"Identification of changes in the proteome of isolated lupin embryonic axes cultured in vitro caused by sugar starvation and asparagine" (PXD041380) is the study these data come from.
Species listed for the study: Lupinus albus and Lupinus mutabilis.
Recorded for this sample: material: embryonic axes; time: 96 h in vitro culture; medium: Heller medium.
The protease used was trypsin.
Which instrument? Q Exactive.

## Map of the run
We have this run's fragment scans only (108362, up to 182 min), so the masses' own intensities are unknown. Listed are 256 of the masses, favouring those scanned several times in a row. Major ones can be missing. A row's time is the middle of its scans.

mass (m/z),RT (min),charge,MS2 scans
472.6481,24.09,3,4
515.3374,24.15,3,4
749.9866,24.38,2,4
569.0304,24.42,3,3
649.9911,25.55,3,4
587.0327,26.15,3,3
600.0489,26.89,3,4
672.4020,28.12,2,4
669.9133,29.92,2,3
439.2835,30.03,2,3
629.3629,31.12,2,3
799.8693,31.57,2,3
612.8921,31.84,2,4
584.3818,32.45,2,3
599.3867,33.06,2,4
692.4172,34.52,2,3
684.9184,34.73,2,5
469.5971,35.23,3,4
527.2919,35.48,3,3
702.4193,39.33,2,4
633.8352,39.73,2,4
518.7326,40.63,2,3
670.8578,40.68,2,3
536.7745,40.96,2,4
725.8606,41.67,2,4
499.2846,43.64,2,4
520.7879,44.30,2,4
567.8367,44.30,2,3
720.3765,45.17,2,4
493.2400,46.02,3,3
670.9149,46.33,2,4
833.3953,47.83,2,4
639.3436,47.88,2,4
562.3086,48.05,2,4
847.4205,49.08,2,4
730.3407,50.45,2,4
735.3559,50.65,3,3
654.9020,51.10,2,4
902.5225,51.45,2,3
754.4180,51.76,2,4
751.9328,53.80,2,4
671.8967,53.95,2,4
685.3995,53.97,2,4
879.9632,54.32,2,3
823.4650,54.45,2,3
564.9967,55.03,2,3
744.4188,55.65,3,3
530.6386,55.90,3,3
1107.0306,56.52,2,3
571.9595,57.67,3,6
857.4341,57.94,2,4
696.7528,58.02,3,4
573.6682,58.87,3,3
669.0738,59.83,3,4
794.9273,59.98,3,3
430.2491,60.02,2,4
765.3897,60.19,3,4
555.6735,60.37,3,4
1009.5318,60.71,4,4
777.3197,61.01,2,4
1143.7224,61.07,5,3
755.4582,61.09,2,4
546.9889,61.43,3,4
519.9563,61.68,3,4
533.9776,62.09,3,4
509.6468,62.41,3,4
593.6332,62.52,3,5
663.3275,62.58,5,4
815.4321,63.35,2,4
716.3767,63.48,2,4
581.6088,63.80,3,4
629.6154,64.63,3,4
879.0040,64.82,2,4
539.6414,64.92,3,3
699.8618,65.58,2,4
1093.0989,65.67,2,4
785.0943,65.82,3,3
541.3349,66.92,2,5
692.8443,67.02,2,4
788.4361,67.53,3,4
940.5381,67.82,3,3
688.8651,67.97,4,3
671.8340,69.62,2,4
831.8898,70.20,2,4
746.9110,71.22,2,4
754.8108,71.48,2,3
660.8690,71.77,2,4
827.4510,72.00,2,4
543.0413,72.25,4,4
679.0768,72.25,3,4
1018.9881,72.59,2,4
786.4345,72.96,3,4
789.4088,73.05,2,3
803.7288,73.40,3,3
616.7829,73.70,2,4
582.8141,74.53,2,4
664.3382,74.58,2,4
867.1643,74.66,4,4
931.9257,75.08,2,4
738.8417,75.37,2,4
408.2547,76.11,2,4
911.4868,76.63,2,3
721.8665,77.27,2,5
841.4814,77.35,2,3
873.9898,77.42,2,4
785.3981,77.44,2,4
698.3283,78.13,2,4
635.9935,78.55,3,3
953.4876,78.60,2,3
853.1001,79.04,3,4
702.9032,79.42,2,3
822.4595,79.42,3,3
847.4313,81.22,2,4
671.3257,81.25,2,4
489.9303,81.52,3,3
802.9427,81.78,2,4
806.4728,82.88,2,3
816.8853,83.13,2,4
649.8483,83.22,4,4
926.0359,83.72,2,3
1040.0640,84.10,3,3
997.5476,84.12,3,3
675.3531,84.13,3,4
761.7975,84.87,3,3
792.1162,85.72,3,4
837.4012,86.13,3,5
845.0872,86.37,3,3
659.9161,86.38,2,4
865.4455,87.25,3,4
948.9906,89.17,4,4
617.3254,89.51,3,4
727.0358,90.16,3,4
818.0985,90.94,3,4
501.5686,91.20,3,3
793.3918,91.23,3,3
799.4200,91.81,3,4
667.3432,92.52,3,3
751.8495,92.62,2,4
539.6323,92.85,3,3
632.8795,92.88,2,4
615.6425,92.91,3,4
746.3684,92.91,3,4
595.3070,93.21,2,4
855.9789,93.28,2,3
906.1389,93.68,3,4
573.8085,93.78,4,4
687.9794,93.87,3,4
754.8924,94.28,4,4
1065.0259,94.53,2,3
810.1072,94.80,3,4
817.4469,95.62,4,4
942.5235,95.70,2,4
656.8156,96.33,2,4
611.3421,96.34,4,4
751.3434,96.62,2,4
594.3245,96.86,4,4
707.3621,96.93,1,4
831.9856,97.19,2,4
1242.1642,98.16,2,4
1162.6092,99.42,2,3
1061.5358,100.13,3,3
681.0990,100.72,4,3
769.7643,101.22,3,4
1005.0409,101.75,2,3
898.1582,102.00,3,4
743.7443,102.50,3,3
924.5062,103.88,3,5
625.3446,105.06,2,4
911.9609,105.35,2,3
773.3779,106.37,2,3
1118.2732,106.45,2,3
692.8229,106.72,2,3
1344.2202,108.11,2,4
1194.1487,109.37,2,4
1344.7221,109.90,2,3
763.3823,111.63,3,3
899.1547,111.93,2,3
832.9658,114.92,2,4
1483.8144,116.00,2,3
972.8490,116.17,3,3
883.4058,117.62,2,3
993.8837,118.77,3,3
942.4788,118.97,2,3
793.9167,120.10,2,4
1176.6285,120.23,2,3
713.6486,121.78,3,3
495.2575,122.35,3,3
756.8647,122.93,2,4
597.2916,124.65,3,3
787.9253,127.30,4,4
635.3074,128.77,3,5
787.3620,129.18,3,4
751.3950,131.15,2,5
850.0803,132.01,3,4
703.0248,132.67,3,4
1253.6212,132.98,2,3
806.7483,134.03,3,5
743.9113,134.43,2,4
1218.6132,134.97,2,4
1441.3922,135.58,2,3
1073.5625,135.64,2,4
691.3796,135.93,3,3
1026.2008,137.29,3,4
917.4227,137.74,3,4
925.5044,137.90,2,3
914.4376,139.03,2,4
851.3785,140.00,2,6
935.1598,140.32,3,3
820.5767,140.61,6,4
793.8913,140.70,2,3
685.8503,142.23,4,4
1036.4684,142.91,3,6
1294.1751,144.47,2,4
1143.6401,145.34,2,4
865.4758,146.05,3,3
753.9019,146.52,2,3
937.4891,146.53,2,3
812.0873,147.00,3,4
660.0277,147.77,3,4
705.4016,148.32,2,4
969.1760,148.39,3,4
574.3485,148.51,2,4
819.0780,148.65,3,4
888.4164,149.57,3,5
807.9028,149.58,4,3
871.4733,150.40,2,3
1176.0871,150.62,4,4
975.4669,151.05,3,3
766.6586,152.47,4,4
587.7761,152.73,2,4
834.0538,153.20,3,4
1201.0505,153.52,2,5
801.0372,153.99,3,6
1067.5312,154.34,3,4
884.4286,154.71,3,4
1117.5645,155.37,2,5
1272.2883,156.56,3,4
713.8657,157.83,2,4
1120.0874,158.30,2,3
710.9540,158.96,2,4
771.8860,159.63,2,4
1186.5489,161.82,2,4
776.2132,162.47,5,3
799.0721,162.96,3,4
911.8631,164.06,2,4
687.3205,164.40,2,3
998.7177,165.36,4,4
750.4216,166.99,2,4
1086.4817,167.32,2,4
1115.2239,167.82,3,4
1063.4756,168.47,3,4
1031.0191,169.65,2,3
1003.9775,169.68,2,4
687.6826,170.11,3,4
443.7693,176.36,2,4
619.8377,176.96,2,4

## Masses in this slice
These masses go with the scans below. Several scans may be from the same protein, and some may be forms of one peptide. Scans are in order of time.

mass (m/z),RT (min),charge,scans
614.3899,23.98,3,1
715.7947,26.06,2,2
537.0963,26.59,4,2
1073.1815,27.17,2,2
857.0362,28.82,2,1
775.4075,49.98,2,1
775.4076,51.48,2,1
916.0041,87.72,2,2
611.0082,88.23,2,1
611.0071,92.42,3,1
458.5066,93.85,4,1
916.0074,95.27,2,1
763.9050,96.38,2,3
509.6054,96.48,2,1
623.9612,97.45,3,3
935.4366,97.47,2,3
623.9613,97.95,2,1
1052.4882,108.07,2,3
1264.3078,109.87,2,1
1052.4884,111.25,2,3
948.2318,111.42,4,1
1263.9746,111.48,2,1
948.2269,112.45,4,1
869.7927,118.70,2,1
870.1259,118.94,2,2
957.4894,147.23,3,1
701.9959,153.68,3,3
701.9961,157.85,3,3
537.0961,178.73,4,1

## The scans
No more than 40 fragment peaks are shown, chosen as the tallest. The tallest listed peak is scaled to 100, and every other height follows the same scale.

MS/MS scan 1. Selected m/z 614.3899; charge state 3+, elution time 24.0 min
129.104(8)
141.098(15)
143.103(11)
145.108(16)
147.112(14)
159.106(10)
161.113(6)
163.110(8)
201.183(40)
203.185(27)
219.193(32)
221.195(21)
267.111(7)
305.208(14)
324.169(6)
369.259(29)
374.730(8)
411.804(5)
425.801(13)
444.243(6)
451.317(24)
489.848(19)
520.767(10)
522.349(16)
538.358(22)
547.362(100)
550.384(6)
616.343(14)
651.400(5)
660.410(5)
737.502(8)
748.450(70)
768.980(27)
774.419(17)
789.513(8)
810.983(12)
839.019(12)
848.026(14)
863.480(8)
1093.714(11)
Peaks accounted for: b4^2 at 547.362, y4 at 748.450, y1 at 451.317, b4-H2O^2 at 538.358, b3^2 at 489.848, y2 at 522.349, b4 at 1093.714, y4^2 at 374.730, y5 at 863.480, b6^2 at 660.410, y3 at 651.400
Peptide: [iTRAQ8plex]-KIK[iTRAQ8plex]DPEAK[iTRAQ8plex]
Reliability: 0.60
Also possible: K[iTRAQ8plex]IK[iTRAQ8plex]DPEAK[iTRAQ8plex] 0.25
The site of the modification is ambiguous.

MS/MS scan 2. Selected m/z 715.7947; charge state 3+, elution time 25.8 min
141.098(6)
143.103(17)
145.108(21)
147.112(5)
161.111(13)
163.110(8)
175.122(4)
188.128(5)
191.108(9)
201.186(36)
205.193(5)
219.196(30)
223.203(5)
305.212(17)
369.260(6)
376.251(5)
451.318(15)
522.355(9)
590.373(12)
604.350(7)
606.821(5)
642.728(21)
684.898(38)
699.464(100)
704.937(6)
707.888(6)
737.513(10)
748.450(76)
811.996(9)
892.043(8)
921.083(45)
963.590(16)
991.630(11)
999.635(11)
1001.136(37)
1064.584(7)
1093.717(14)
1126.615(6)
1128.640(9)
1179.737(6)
Peaks accounted for: b4^2 at 699.464, y4 at 748.450, tag ion at 305.212, y1 at 451.318, b1 at 737.513, y2 at 522.355, y7^2 at 704.937, b1^2 at 369.260
Peptide: [iTRAQ8plex]-K[iTRAQ8plex]IK[iTRAQ8plex]DPEAK[iTRAQ8plex]
Reliability: 0.90
Also possible: -

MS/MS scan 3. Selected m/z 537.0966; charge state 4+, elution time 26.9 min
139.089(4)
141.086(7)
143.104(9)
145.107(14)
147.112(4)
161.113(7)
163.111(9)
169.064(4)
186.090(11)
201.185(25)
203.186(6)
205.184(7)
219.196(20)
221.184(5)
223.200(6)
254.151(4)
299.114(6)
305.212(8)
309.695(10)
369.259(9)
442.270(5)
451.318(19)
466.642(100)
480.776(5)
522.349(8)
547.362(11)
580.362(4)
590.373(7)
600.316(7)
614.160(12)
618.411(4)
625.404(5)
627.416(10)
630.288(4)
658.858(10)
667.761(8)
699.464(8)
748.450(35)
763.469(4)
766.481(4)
Same neutral mass as scan 2, in a different charge state. Recurring here: scan 2's b1^2, b4^2, y1, y2 and y4.
Peaks accounted for: b4^3 at 466.642, y4 at 748.450, y1 at 451.318, b1^2 at 369.259, tag ion at 305.212, b4^2 at 699.464, y2 at 522.349
Peptide: [iTRAQ8plex]-K[iTRAQ8plex]IK[iTRAQ8plex]DPEAK[iTRAQ8plex]
Reliability: 0.95
Also possible: -

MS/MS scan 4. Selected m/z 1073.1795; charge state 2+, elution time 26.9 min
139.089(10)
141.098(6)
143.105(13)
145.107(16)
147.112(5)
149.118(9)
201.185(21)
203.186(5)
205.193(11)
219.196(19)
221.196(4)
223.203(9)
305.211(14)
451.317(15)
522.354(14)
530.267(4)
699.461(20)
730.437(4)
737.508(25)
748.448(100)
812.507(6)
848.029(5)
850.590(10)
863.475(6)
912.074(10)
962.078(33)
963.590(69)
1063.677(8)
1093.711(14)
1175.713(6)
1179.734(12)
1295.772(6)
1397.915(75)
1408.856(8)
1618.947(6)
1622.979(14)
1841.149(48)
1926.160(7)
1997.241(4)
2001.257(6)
The same neutral mass as scan 3, in a different charge state and at about the same time. Recurring here: scan 3's b4^2, y1, y2 and y4.
Peaks accounted for: y4 at 748.448, b4 at 1397.915, b1 at 737.508, b4^2 at 699.461, y1 at 451.317, y2 at 522.354, tag ion at 305.211, b2 at 850.590, y7 at 1408.856, y5 at 863.475, y6 at 1295.772, b6^2 at 812.507, b7^2 at 848.029, y4-H2O at 730.437
Peptide: [iTRAQ8plex]-K[iTRAQ8plex]IK[iTRAQ8plex]DPEAK[iTRAQ8plex]
Reliability: 0.90
Also possible: -

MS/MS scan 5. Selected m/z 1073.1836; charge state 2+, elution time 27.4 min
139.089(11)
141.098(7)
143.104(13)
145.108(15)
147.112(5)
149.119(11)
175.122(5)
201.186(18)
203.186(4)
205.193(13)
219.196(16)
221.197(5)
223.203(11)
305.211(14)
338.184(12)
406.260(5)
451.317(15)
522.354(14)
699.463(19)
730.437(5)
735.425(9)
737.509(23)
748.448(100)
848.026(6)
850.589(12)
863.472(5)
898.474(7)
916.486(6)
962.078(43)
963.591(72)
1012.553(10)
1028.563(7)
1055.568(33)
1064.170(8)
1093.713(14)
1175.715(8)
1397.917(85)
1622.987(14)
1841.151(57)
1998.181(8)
The same neutral mass as scan 3, in a different charge state. Shared peaks include that scan's b4^2, y1, y2 and y4.
Peaks accounted for: y4 at 748.448, b4 at 1397.917, b1 at 737.509, b4^2 at 699.463, y1 at 451.317, y2 at 522.354, tag ion at 305.211, b2 at 850.589, precursor-H2O^2 at 1064.170, b7^2 at 848.026, y5 at 863.472, y4-H2O at 730.437
Peptide: [iTRAQ8plex]-K[iTRAQ8plex]IK[iTRAQ8plex]DPEAK[iTRAQ8plex]
Reliability: 0.99
Also possible: -

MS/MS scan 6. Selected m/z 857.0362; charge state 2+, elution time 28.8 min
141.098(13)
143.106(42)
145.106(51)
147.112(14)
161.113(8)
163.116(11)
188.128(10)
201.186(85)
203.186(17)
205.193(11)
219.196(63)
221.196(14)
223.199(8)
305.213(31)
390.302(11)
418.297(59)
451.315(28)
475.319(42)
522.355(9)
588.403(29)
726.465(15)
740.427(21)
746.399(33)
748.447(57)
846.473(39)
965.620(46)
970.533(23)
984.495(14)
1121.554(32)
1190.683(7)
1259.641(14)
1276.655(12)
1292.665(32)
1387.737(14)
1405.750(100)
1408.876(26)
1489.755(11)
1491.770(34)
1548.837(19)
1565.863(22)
Relative to scan 4, the neutral mass is about 432.29 Da lighter. Recurring here: that scan's y1, y2 and y4. Shifted by that mass: scan 4's b2 to 418.297 (b1 here), b4 to 965.620 (b3 here).
Peaks accounted for: b1 at 418.297, y4 at 748.447, b3 at 965.620, tag ion at 305.213, y1 at 451.315, a1 at 390.302, y2 at 522.355
Peptide: [iTRAQ8plex]-IK[iTRAQ8plex]DPEAK[iTRAQ8plex]
Reliability: 0.95
Also possible: -

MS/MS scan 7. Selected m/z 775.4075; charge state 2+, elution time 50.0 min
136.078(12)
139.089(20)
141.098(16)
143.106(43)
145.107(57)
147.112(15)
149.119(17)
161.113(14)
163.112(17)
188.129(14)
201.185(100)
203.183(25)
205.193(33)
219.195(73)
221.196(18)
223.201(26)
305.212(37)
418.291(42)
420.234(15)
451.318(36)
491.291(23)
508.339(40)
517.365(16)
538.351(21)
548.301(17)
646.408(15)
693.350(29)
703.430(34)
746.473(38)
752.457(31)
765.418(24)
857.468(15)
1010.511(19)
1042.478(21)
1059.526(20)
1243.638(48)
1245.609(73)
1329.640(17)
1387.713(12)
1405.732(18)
Peaks accounted for: y2 at 508.339, tag ion at 305.212, y1 at 451.318, b3 at 693.350, b1 at 491.291, b6 at 1042.478, y7 at 1059.526, y5 at 857.468, y5-H2O^2 at 420.234
Peptide: [iTRAQ8plex]-WSDAYDGK[iTRAQ8plex]
Reliability: 0.99
Also possible: -

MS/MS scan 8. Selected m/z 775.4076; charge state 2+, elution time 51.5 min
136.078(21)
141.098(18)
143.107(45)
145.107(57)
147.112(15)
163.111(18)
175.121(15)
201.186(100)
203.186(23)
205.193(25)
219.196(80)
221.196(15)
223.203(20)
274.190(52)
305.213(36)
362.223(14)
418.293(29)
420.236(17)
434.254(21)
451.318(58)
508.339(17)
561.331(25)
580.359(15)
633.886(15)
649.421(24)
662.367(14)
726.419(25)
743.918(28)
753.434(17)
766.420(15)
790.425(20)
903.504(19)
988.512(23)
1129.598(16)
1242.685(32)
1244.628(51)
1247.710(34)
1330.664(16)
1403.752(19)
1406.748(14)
Peaks accounted for: y1 at 451.318, tag ion at 305.213, Imm-Y at 136.078, y5-H2O^2 at 420.236, y2 at 508.339
Peptide: [iTRAQ8plex]-WSDAYDGK[iTRAQ8plex]
Reliability: 0.90
Also possible: -

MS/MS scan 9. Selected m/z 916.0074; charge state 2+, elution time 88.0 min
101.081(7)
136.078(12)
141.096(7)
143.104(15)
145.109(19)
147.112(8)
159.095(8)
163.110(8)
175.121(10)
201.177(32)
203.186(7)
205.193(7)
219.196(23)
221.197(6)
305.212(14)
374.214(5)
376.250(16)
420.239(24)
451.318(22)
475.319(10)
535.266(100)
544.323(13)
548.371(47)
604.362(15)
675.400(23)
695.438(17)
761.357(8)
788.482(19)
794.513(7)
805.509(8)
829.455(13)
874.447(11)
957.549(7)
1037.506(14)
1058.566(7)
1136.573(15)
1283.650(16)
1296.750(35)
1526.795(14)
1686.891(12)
Peaks accounted for: b2 at 535.266, y2 at 548.371, y8 at 1296.750, b1 at 420.239, y1 at 451.318, y3 at 695.438, b8 at 1283.650, b7 at 1136.573, tag ion at 305.212, b6 at 1037.506, Imm-Y at 136.078, b5 at 874.447, b4 at 761.357, y4 at 794.513
Peptide: [iTRAQ8plex]-DDPELYVFPK[iTRAQ8plex]
Reliability: 0.99
Also possible: -

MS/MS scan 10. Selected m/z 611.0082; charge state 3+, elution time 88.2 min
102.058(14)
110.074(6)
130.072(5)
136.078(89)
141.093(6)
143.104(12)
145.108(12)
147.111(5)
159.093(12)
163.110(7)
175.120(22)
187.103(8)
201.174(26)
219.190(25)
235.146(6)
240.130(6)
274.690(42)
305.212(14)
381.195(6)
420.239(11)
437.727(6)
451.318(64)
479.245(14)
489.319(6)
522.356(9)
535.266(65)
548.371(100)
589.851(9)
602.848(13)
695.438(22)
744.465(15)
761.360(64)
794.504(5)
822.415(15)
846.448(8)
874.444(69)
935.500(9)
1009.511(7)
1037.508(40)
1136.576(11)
Same neutral mass as scan 9, in a different charge state and at about the same time. Recurring here: that scan's b4, b5, b6, b7, y1, y2, y3 and y4.
Peaks accounted for: y2 at 548.371, b5 at 874.444, b2 at 535.266, b4 at 761.360, y1 at 451.318, y2^2 at 274.690, b6 at 1037.508, y3 at 695.438, tag ion at 305.212, b7 at 1136.576, b1 at 420.239, a5 at 846.448, a6 at 1009.511, y4 at 794.504
Peptide: [iTRAQ8plex]-DDPELYVFPK[iTRAQ8plex]
Reliability: 0.99
Also possible: -

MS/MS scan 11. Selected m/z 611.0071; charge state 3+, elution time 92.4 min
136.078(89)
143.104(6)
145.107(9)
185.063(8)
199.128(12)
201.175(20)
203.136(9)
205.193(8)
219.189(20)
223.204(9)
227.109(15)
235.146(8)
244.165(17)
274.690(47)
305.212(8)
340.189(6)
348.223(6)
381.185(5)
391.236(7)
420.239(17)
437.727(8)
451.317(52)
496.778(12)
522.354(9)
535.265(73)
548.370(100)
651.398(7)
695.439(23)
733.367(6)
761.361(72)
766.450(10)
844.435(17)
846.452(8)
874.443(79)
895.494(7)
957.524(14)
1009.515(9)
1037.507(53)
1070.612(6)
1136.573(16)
The same neutral mass as scan 9, in a different charge state, but 4 min later. The peaks in common include that scan's b2, b4, b5, b6, b7, y1, y2 and y3.
Peaks accounted for: y2 at 548.370, b5 at 874.443, b2 at 535.265, b4 at 761.361, b6 at 1037.507, y1 at 451.317, y2^2 at 274.690, y3 at 695.439, b1 at 420.239, b7 at 1136.573, a6 at 1009.515, a5 at 846.452, tag ion at 305.212, internal PEL at 340.189, y3^2 at 348.223, a4 at 733.367
Peptide: [iTRAQ8plex]-DDPELYVFPK[iTRAQ8plex]
Reliability: 0.99
Also possible: -

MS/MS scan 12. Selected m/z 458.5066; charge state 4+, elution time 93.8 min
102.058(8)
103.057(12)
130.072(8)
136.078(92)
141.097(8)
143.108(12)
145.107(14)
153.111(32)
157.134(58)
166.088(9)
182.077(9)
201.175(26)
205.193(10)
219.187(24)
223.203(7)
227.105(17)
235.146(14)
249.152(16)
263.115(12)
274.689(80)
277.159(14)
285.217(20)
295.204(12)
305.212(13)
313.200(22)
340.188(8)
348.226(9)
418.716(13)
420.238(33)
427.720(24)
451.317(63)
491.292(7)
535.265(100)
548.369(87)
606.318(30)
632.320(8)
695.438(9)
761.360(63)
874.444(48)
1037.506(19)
The same neutral mass as scan 11, in a different charge state. Shared peaks include that scan's b4, b5, b6, y1, y2, y2^2, y3 and y3^2.
Peaks accounted for: b2 at 535.265, y2 at 548.369, y2^2 at 274.689, b4 at 761.360, y1 at 451.317, b5 at 874.444, b1 at 420.238, b6 at 1037.506, tag ion at 305.212, y3^2 at 348.226, y3 at 695.438, internal PEL at 340.188, b3 at 632.320
Peptide: [iTRAQ8plex]-DDPELYVFPK[iTRAQ8plex]
Reliability: 0.99
Also possible: -

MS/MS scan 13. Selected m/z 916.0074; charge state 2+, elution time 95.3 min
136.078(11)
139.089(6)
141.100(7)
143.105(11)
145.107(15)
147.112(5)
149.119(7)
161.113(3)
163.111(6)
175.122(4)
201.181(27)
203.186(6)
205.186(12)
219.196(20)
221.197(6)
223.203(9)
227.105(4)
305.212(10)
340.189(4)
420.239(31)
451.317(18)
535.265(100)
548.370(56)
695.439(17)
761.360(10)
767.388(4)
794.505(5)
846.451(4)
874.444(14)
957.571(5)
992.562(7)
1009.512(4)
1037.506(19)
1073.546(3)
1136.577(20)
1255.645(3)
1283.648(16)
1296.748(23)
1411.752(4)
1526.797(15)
Same precursor as scan 9, but 7 min later. The peaks in common include scan 9's b6, b7, b8, y1, y2, y3, y4 and y8.
Peaks accounted for: b2 at 535.265, y2 at 548.370, b1 at 420.239, y8 at 1296.748, b7 at 1136.577, b6 at 1037.506, y1 at 451.317, y3 at 695.439, b8 at 1283.648, b5 at 874.444, b4 at 761.360, tag ion at 305.212, y5 at 957.571, y4 at 794.505, a5 at 846.451, a6 at 1009.512, a8 at 1255.645
Peptide: [iTRAQ8plex]-DDPELYVFPK[iTRAQ8plex]
Reliability: 0.99
Also possible: -

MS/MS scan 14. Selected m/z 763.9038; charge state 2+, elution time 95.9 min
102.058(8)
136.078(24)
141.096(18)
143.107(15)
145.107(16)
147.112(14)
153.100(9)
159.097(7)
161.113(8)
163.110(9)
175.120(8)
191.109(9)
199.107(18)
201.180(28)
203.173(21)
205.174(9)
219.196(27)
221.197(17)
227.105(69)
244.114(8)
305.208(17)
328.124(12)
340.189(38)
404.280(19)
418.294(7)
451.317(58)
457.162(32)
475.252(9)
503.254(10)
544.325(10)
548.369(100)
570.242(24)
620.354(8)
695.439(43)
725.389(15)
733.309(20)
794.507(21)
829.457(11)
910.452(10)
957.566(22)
Compared with scan 12, the neutral mass is about 304.20 Da lighter. Shared peaks include scan 12's y1, y2 and y3. Moved by the same mass: that scan's b4 to 457.162, b5 to 570.242, b6 to 733.309.
Peaks accounted for: y2 at 548.369, y1 at 451.317, y3 at 695.439, internal PEL at 340.189, b4 at 457.162, Imm-Y at 136.078, b5 at 570.242, y5 at 957.566, y4 at 794.507, b6 at 733.309
Peptide: DDPELYVFPK[iTRAQ8plex]
Reliability: 0.99
Also possible: -

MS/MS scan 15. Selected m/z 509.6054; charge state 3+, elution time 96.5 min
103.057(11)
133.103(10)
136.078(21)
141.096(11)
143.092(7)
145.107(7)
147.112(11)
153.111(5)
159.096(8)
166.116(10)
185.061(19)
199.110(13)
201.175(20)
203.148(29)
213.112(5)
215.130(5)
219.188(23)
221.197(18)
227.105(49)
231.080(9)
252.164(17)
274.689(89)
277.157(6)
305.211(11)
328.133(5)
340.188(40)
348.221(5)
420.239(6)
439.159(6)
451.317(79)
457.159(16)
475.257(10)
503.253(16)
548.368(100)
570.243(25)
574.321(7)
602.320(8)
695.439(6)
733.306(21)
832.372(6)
Same neutral mass as scan 14, at another charge. Shared peaks include scan 14's b4, b5, b6, y1, y2 and y3.
Peaks accounted for: y2 at 548.368, y2^2 at 274.689, y1 at 451.317, internal PEL at 340.188, b5 at 570.243, b6 at 733.306, Imm-Y at 136.078, b4 at 457.159, internal PELY at 503.253, tag ion at 305.211, internal PELYV at 602.320, b7 at 832.372, y3 at 695.439, internal LY at 277.157, y3^2 at 348.221
Peptide: DDPELYVFPK[iTRAQ8plex]
Reliability: 0.99
Also possible: -

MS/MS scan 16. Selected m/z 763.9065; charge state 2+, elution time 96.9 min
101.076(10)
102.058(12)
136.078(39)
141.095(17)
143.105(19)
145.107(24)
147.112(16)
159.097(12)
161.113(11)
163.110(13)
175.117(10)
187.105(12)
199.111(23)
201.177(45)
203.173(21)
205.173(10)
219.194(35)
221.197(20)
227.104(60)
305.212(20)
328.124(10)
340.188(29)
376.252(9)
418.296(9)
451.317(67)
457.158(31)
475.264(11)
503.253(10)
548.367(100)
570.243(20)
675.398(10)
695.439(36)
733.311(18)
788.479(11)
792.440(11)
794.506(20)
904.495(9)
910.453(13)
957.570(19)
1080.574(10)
Same neutral mass as scan 15, at another charge and at about the same time. Shared peaks include scan 15's b4, b5, b6, y1, y2 and y3.
Peaks accounted for: y2 at 548.367, y1 at 451.317, Imm-Y at 136.078, y3 at 695.439, b4 at 457.158, internal PEL at 340.188, y4 at 794.506, tag ion at 305.212, b5 at 570.243, y5 at 957.570, b6 at 733.311, internal PELY at 503.253
Peptide: DDPELYVFPK[iTRAQ8plex]
Reliability: 0.99
Also possible: -

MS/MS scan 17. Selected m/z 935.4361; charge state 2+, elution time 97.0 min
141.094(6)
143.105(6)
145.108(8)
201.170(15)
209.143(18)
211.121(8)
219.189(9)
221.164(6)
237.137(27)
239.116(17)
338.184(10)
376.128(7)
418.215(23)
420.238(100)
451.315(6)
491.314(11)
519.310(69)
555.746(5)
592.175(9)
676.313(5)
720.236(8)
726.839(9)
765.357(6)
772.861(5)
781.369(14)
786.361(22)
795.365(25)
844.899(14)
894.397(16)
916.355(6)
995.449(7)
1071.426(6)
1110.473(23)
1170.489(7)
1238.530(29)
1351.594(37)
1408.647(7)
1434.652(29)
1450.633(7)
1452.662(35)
Peaks accounted for: b1 at 420.238, b2 at 519.310, b10 at 1452.662, b8 at 1238.530, b10-H2O at 1434.652, b11^2 at 795.365, b7 at 1110.473, b11-H2O^2 at 786.361, internal TH at 239.116, b5 at 894.397, b12^2 at 844.899, a2 at 491.314, internal THV at 338.184, internal PC[Methylthio]ETD at 592.175, internal TH-CO at 211.121, internal PC[Methylthio]ETDQ at 720.236, y12 at 1450.633, b6 at 995.449, b4 at 765.357
Peptide: [iTRAQ8plex]-DVPC[Methylthio]ETDQLTHVY
Reliability: 0.99
Also possible: -

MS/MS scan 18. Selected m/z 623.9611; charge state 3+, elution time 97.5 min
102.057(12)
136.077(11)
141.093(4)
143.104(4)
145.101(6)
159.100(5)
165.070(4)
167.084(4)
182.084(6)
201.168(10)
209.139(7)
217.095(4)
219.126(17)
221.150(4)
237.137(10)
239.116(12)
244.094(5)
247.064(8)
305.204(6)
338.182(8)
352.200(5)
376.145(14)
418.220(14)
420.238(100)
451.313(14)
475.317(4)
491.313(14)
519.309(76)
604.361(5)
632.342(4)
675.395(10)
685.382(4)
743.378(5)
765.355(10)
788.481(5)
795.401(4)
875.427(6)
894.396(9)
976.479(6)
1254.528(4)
The same neutral mass as scan 17, in a different charge state. Shared peaks include scan 17's b1, b2, b4 and b5.
Peaks accounted for: b1 at 420.238, b2 at 519.309, a2 at 491.313, internal TH at 239.116, Imm-Y at 136.077, b4 at 765.355, internal HV at 237.137, b5 at 894.396, internal THV at 338.182, internal HV-CO at 209.139, y8 at 976.479, y1 at 182.084, y7 at 875.427, internal DQ at 244.094, y6-NH3 at 743.378, internal LTH at 352.200, y10 at 1254.528, y5 at 632.342
Peptide: [iTRAQ8plex]-DVPC[Methylthio]ETDQLTHVY
Reliability: 0.99
Also possible: -

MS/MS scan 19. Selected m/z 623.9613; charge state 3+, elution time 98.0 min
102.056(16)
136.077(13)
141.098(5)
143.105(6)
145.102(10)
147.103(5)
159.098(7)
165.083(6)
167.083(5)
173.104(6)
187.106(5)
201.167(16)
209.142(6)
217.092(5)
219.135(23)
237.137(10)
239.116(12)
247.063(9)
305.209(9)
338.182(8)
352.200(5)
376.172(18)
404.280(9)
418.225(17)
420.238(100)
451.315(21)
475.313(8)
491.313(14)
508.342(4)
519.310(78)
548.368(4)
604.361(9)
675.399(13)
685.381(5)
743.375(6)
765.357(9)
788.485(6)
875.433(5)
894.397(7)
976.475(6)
The same precursor as scan 18. Recurring here: that scan's b1, b2, b4, b5, y7 and y8.
Peaks accounted for: b1 at 420.238, b2 at 519.310, Imm-E at 102.056, a2 at 491.313, Imm-Y at 136.077, internal TH at 239.116, internal HV at 237.137, b4 at 765.357, internal THV at 338.182, b5 at 894.397, y8 at 976.475, y6-NH3 at 743.375, y7 at 875.433, internal LTH at 352.200
Peptide: [iTRAQ8plex]-DVPC[Methylthio]ETDQLTHVY
Reliability: 0.80
Also possible: -

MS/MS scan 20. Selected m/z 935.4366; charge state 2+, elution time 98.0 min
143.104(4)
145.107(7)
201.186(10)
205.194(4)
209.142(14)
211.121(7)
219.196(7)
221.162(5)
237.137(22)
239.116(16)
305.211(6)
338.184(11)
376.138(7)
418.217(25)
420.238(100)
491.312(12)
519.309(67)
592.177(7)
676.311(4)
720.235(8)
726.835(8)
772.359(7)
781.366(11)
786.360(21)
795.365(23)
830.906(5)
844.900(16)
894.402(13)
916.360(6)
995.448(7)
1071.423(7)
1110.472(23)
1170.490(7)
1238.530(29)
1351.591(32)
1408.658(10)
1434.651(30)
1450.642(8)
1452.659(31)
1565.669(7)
Same precursor as scan 17. Recurring here: that scan's b5, b6, b7, b8, b10, b11^2, b12^2 and y12.
Peaks accounted for: b1 at 420.238, b2 at 519.309, b10 at 1452.659, b10-H2O at 1434.651, b8 at 1238.530, b7 at 1110.472, b11^2 at 795.365, b11-H2O^2 at 786.360, internal TH at 239.116, b12^2 at 844.900, b5 at 894.402, a2 at 491.312, internal THV at 338.184, y12 at 1450.642, internal PC[Methylthio]ETDQ at 720.235, internal TH-CO at 211.121, b6 at 995.448, internal PC[Methylthio]ETD at 592.177, tag ion at 305.211
Peptide: [iTRAQ8plex]-DVPC[Methylthio]ETDQLTHVY
Reliability: 0.99
Also possible: -

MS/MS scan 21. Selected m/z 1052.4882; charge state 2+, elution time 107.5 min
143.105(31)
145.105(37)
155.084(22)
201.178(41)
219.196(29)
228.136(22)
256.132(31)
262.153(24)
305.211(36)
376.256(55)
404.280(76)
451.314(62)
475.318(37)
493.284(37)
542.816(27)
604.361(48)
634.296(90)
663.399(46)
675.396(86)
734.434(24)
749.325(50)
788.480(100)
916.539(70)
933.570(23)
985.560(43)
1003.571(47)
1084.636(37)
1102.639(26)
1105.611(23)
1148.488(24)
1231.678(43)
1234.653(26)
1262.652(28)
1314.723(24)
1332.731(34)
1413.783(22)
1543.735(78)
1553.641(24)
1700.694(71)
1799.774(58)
Peaks accounted for: y5 at 634.296, b1 at 404.280, y13 at 1700.694, y6 at 749.325, y12 at 1553.641, y9 at 1148.488, y2 at 262.153
Peptide: [iTRAQ8plex]-VFFEEHFDDGWESR
Reliability: 0.90
Also possible: -

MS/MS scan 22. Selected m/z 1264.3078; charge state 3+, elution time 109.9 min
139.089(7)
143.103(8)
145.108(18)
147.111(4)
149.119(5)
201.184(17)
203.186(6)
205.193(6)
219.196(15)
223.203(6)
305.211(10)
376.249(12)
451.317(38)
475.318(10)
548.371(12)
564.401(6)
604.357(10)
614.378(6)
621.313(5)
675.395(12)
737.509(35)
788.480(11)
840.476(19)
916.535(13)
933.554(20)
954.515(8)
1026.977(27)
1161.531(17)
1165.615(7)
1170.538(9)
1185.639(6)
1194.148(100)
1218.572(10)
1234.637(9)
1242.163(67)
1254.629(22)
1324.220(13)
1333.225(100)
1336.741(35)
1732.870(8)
Peaks accounted for: y1 at 451.317, y9 at 1336.741, b1 at 737.509, y4 at 840.476, tag ion at 305.211, b15-H2O^2 at 1218.572, y5 at 954.515, y2 at 614.378
Peptide: [iTRAQ8plex]-K[iTRAQ8plex]PEDWDDEEDGEWTIPTIANPEYK[iTRAQ8plex] via the M+1 peak
Reliability: 0.90
Also possible: -

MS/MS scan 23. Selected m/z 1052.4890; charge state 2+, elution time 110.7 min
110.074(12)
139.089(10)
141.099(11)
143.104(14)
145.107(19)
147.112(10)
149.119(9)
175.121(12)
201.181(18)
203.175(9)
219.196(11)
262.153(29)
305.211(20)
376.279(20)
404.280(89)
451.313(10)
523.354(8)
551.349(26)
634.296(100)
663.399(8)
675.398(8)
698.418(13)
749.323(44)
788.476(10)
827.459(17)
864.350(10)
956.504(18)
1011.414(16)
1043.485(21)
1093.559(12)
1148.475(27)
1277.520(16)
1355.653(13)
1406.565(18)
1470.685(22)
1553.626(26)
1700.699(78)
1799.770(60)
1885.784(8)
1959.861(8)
The same precursor as scan 21, but 3 min later. Shared peaks include scan 21's b1, y2, y5, y6, y9, y12 and y13.
Peaks accounted for: y5 at 634.296, b1 at 404.280, y13 at 1700.699, y6 at 749.323, y2 at 262.153, y9 at 1148.475, y12 at 1553.626, b2 at 551.349, b9 at 1470.685, precursor-H2O^2 at 1043.485, tag ion at 305.211, b5 at 956.504, y11 at 1406.565, b4 at 827.459, y8 at 1011.414, y10 at 1277.520, b8 at 1355.653, b3 at 698.418, y1 at 175.121, b6 at 1093.559, Imm-H at 110.074, y7 at 864.350, a2 at 523.354
Peptide: [iTRAQ8plex]-VFFEEHFDDGWESR
Reliability: 0.99
Also possible: -

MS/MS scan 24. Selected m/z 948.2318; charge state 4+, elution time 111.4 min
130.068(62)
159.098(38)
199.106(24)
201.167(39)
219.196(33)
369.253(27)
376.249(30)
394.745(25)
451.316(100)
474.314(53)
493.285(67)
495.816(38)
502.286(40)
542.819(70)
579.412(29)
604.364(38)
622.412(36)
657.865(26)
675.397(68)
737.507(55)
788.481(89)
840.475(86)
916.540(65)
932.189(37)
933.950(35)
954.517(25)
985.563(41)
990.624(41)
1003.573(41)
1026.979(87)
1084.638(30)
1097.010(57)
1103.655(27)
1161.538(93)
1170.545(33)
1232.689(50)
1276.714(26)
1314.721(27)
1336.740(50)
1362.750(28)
Peaks accounted for: y1 at 451.316, y4 at 840.475, b1 at 737.507, y9 at 1336.740, b1^2 at 369.253, y5 at 954.517
Peptide: [iTRAQ8plex]-K[iTRAQ8plex]PEDWDDEEDGEWTIPTIANPEYK[iTRAQ8plex]
Reliability: 0.60
Also possible: -

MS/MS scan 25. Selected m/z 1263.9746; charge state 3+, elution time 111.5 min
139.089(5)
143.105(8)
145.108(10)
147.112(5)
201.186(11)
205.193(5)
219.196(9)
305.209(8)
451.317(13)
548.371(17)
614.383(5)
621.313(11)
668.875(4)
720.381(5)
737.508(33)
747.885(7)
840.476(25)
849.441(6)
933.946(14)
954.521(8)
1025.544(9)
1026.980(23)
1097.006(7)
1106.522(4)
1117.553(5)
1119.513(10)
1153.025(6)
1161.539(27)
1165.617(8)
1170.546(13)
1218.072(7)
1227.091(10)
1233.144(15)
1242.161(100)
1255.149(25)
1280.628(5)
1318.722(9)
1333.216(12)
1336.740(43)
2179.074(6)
Peaks accounted for: y9 at 1336.740, b1 at 737.508, y4 at 840.476, y1 at 451.317, y6 at 1025.544, y9-H2O at 1318.722, y5 at 954.521, b7^2 at 747.885, y2 at 614.383, y9^2 at 668.875
Peptide: [iTRAQ8plex]-K[iTRAQ8plex]PEDWDDEEDGEWTIPTIANPEYK[iTRAQ8plex]
Reliability: 0.90
Also possible: -

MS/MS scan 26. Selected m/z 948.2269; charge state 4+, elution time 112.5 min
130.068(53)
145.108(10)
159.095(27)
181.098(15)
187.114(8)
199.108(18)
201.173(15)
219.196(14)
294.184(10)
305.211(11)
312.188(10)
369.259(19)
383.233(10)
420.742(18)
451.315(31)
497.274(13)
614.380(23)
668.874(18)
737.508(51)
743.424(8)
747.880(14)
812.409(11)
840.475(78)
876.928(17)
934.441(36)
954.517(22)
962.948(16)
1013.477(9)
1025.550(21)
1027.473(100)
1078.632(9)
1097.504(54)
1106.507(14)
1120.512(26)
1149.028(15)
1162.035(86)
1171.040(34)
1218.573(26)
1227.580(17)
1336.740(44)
Same neutral mass as scan 25, at another charge. Recurring here: scan 25's b7^2, y1, y2, y4, y5, y6, y9 and y9^2.
Peaks accounted for: b12^2 at 1027.473, b14-H2O^2 at 1162.035, y4 at 840.475, b1 at 737.508, y9 at 1336.740, b10^2 at 934.441, b14^2 at 1171.040, y1 at 451.315, b15-H2O^2 at 1218.573, b13^2 at 1120.512, y2 at 614.380, y5 at 954.517, y6 at 1025.550, b1^2 at 369.259, internal PT at 199.108, y4^2 at 420.742, y9^2 at 668.874, b9^2 at 876.928, b15^2 at 1227.580, b11^2 at 962.948, internal PT-H2O at 181.098, b7^2 at 747.880, internal PTIAN at 497.274, tag ion at 305.211, b8^2 at 812.409, internal TIP at 312.188, b4 at 1078.632, y3 at 743.424
Peptide: [iTRAQ8plex]-K[iTRAQ8plex]PEDWDDEEDGEWTIPTIANPEYK[iTRAQ8plex]
Reliability: 0.99
Also possible: -

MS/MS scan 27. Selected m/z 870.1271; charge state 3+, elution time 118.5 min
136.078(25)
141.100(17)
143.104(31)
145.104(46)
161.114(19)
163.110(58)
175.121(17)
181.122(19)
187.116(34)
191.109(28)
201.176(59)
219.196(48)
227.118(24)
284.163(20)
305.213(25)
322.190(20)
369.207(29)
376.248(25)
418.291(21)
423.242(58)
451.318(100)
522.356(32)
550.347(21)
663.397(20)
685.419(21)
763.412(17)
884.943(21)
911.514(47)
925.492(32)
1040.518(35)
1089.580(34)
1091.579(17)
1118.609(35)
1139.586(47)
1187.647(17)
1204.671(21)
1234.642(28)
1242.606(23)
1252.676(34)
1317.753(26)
Peaks accounted for: y1 at 451.318, b8 at 1139.586, y5 at 911.514, b7 at 1040.518, b9 at 1252.676, b6 at 925.492, y2 at 522.356, Imm-Y at 136.078, tag ion at 305.213, y8 at 1242.606, y3 at 685.419, b4 at 663.397
Peptide: [iTRAQ8plex]-SGTLFDN[Deamidated]VLITDDPEYAK[iTRAQ8plex] via the M+1 peak
Reliability: 0.85
Also possible: -

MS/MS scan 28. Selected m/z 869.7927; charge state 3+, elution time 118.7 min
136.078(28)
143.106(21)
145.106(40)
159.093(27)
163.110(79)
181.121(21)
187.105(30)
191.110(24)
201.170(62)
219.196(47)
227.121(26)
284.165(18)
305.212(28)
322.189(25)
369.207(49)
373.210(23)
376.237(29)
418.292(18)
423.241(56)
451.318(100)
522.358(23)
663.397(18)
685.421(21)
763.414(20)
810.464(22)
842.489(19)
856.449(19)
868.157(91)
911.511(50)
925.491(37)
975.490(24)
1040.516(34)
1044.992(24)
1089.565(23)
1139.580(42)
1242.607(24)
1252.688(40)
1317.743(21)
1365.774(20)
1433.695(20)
Peaks accounted for: y1 at 451.318, y5 at 911.511, b8 at 1139.580, b9 at 1252.688, b6 at 925.491, b7 at 1040.516, Imm-Y at 136.078, tag ion at 305.212, y8 at 1242.607, y2 at 522.358, b5 at 810.464, y3 at 685.421, b10 at 1365.774, b4 at 663.397
Peptide: [iTRAQ8plex]-SGTLFDN[Deamidated]VLITDDPEYAK[iTRAQ8plex]
Reliability: 0.99
Also possible: -

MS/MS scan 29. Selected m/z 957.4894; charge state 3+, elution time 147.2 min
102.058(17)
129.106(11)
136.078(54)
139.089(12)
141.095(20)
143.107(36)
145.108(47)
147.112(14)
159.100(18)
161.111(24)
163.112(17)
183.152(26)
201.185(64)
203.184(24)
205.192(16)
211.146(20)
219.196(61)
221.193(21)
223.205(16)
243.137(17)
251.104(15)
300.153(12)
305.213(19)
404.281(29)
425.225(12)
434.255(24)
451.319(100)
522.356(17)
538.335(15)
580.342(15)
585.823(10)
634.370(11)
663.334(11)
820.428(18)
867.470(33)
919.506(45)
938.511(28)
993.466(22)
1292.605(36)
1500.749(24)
Peaks accounted for: y1 at 451.319, Imm-Y at 136.078, b6 at 919.506, y5 at 867.470, y6 at 938.511, b1 at 434.255, tag ion at 305.213, b5 at 820.428, y2 at 522.356, internal LGE at 300.153, b3 at 634.370
Peptide: [iTRAQ8plex]-ESLGEVN[Deamidated]YGAAFIEFASEEAK[iTRAQ8plex]
Reliability: 0.85
Also possible: -

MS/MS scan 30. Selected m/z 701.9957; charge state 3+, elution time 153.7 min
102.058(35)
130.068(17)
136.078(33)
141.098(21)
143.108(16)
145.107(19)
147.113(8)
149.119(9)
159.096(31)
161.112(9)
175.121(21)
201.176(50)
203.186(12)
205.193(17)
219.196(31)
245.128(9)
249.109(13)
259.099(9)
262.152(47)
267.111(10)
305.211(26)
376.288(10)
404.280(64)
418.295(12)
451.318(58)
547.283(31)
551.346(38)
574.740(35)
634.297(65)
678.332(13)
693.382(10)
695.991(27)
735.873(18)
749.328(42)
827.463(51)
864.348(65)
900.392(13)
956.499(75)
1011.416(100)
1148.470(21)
Same neutral mass as scan 23, in a different charge state, but 43 min later. Shared peaks include that scan's b5, y1, y2, y5, y6, y7, y8 and y9.
Peaks accounted for: y8 at 1011.416, b5 at 956.499, y5 at 634.297, y7 at 864.348, b1 at 404.280, b4 at 827.463, y2 at 262.152, y6 at 749.328, b2 at 551.346, y9^2 at 574.740, b6^2 at 547.283, precursor-H2O^3 at 695.991, tag ion at 305.211, y1 at 175.121, y9 at 1148.470, b8^2 at 678.332, a1 at 376.288, y2-NH3 at 245.128
Peptide: [iTRAQ8plex]-VFFEEHFDDGWESR
Reliability: 0.99
Also possible: -

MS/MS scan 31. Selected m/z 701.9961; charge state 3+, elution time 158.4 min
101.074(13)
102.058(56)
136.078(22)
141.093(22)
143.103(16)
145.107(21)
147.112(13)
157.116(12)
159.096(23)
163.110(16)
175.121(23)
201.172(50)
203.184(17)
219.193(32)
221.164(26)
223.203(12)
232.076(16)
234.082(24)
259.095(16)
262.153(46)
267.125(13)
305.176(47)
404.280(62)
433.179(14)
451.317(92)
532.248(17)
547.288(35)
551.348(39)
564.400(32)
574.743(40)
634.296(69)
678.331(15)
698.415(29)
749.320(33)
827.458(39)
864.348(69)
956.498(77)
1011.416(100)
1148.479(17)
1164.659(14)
The same precursor as scan 30, but 5 min later. Shared peaks include that scan's y1, y2, y5, y6, y7, y8, y9 and y9^2.
Peaks accounted for: y8 at 1011.416, b5 at 956.498, y7 at 864.348, y5 at 634.296, b1 at 404.280, y2 at 262.153, y9^2 at 574.743, b2 at 551.348, b4 at 827.458, b6^2 at 547.288, y6 at 749.320, b3 at 698.415, y1 at 175.121, y9 at 1148.479, b8^2 at 678.331
Peptide: [iTRAQ8plex]-VFFEEHFDDGWESR
Reliability: 0.99
Also possible: -

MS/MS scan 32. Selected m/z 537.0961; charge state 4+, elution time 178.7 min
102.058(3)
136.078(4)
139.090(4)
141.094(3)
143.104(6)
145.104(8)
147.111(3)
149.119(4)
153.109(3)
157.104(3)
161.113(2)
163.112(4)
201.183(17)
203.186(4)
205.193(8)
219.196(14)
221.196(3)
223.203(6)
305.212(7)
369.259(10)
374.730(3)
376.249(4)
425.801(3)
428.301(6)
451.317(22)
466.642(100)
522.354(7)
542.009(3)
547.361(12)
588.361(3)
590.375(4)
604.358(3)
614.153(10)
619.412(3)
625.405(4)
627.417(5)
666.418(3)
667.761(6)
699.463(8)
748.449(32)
The same precursor as scan 3, but 152 min later. Recurring here: scan 3's b1^2, b4^2, b4^3, y1, y2 and y4.
Peaks accounted for: b4^3 at 466.642, y4 at 748.449, y1 at 451.317, b1^2 at 369.259, b4^2 at 699.463, tag ion at 305.212, y2 at 522.354, b3^3 at 428.301, b2^2 at 425.801, y4^2 at 374.730, b6^3 at 542.009
Peptide: [iTRAQ8plex]-K[iTRAQ8plex]IK[iTRAQ8plex]DPEAK[iTRAQ8plex]
Reliability: 0.99
Also possible: -

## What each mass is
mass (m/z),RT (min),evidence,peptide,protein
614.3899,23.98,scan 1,[iTRAQ8plex]-KIK[iTRAQ8plex]DPEAK[iTRAQ8plex] (site uncertain),Calreticulin (A0AAV1VT50)
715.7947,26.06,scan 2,[iTRAQ8plex]-K[iTRAQ8plex]IK[iTRAQ8plex]DPEAK[iTRAQ8plex],Calreticulin (A0AAV1VT50)
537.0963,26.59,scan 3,[iTRAQ8plex]-K[iTRAQ8plex]IK[iTRAQ8plex]DPEAK[iTRAQ8plex],Calreticulin (A0AAV1VT50)
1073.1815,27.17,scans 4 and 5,[iTRAQ8plex]-K[iTRAQ8plex]IK[iTRAQ8plex]DPEAK[iTRAQ8plex],Calreticulin (A0AAV1VT50)
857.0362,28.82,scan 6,[iTRAQ8plex]-IK[iTRAQ8plex]DPEAK[iTRAQ8plex],Calreticulin (A0AAV1VT50)
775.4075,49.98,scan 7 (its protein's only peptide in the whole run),[iTRAQ8plex]-WSDAYDGK[iTRAQ8plex],Succinate-semialdehyde dehydrogenase (A0A6A5N1Q5) (rests on one peptide)
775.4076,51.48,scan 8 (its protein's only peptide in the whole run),[iTRAQ8plex]-WSDAYDGK[iTRAQ8plex],Succinate-semialdehyde dehydrogenase (A0A6A5N1Q5) (rests on one peptide)
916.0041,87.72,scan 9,[iTRAQ8plex]-DDPELYVFPK[iTRAQ8plex],Calreticulin (A0AAV1VT50)
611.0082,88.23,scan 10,[iTRAQ8plex]-DDPELYVFPK[iTRAQ8plex],Calreticulin (A0AAV1VT50)
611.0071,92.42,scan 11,[iTRAQ8plex]-DDPELYVFPK[iTRAQ8plex],Calreticulin (A0AAV1VT50)
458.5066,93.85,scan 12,[iTRAQ8plex]-DDPELYVFPK[iTRAQ8plex],Calreticulin (A0AAV1VT50)
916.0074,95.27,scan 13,[iTRAQ8plex]-DDPELYVFPK[iTRAQ8plex],Calreticulin (A0AAV1VT50)
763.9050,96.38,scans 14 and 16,DDPELYVFPK[iTRAQ8plex],Calreticulin (A0AAV1VT50)
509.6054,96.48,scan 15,DDPELYVFPK[iTRAQ8plex],Calreticulin (A0AAV1VT50)
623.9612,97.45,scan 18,[iTRAQ8plex]-DVPC[Methylthio]ETDQLTHVY,Calreticulin (A0AAV1VT50)
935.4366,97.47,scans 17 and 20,[iTRAQ8plex]-DVPC[Methylthio]ETDQLTHVY,Calreticulin (A0AAV1VT50)
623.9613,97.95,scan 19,[iTRAQ8plex]-DVPC[Methylthio]ETDQLTHVY (uncertain),"Calreticulin (A0AAV1VT50), if the peptide is right"
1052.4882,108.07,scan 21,[iTRAQ8plex]-VFFEEHFDDGWESR,a variant or close relative of Calreticulin (A0AAV1VT50)
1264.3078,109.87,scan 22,[iTRAQ8plex]-K[iTRAQ8plex]PEDWDDEEDGEWTIPTIANPEYK[iTRAQ8plex] via the M+1 peak,Calreticulin (A0AAV1VT50)
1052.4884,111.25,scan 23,[iTRAQ8plex]-VFFEEHFDDGWESR,a variant or close relative of Calreticulin (A0AAV1VT50)
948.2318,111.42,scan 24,[iTRAQ8plex]-K[iTRAQ8plex]PEDWDDEEDGEWTIPTIANPEYK[iTRAQ8plex] (uncertain),"Calreticulin (A0AAV1VT50), if the peptide is right"
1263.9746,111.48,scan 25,[iTRAQ8plex]-K[iTRAQ8plex]PEDWDDEEDGEWTIPTIANPEYK[iTRAQ8plex],Calreticulin (A0AAV1VT50)
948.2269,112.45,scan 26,[iTRAQ8plex]-K[iTRAQ8plex]PEDWDDEEDGEWTIPTIANPEYK[iTRAQ8plex],Calreticulin (A0AAV1VT50)
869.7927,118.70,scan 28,[iTRAQ8plex]-SGTLFDN[Deamidated]VLITDDPEYAK[iTRAQ8plex],Calreticulin (A0AAV1VT50)
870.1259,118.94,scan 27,[iTRAQ8plex]-SGTLFDN[Deamidated]VLITDDPEYAK[iTRAQ8plex] via the M+1 peak,Calreticulin (A0AAV1VT50)
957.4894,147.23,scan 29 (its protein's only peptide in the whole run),[iTRAQ8plex]-ESLGEVN[Deamidated]YGAAFIEFASEEAK[iTRAQ8plex],Succinate-semialdehyde dehydrogenase (A0A6A5N1Q5) (rests on one peptide)
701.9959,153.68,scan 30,[iTRAQ8plex]-VFFEEHFDDGWESR,a variant or close relative of Calreticulin (A0AAV1VT50)
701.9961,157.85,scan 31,[iTRAQ8plex]-VFFEEHFDDGWESR,a variant or close relative of Calreticulin (A0AAV1VT50)
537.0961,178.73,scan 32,[iTRAQ8plex]-K[iTRAQ8plex]IK[iTRAQ8plex]DPEAK[iTRAQ8plex],Calreticulin (A0AAV1VT50)

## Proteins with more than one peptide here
- Scans 1, 2, 3, 4, 5, 6, 9, 10, 11, 12, 13, 14, 15, 16, 17, 18, 20, 21, 22, 23, 25, 26, 27, 28, 30, 31 and 32: 7 peptides of Calreticulin (LLUT_LOCUS1186, A0AAV1VT50, Lupinus luteus) or of its close relatives. Scans 19 and 24 may belong here too.
- Scans 7, 8 and 29: 2 peptides of Succinate-semialdehyde dehydrogenase (Lalb_Chr20g0108421, A0A6A5N1Q5, Lupinus albus). These scans cover residues 67-74 and 152-172 of its 534 residues.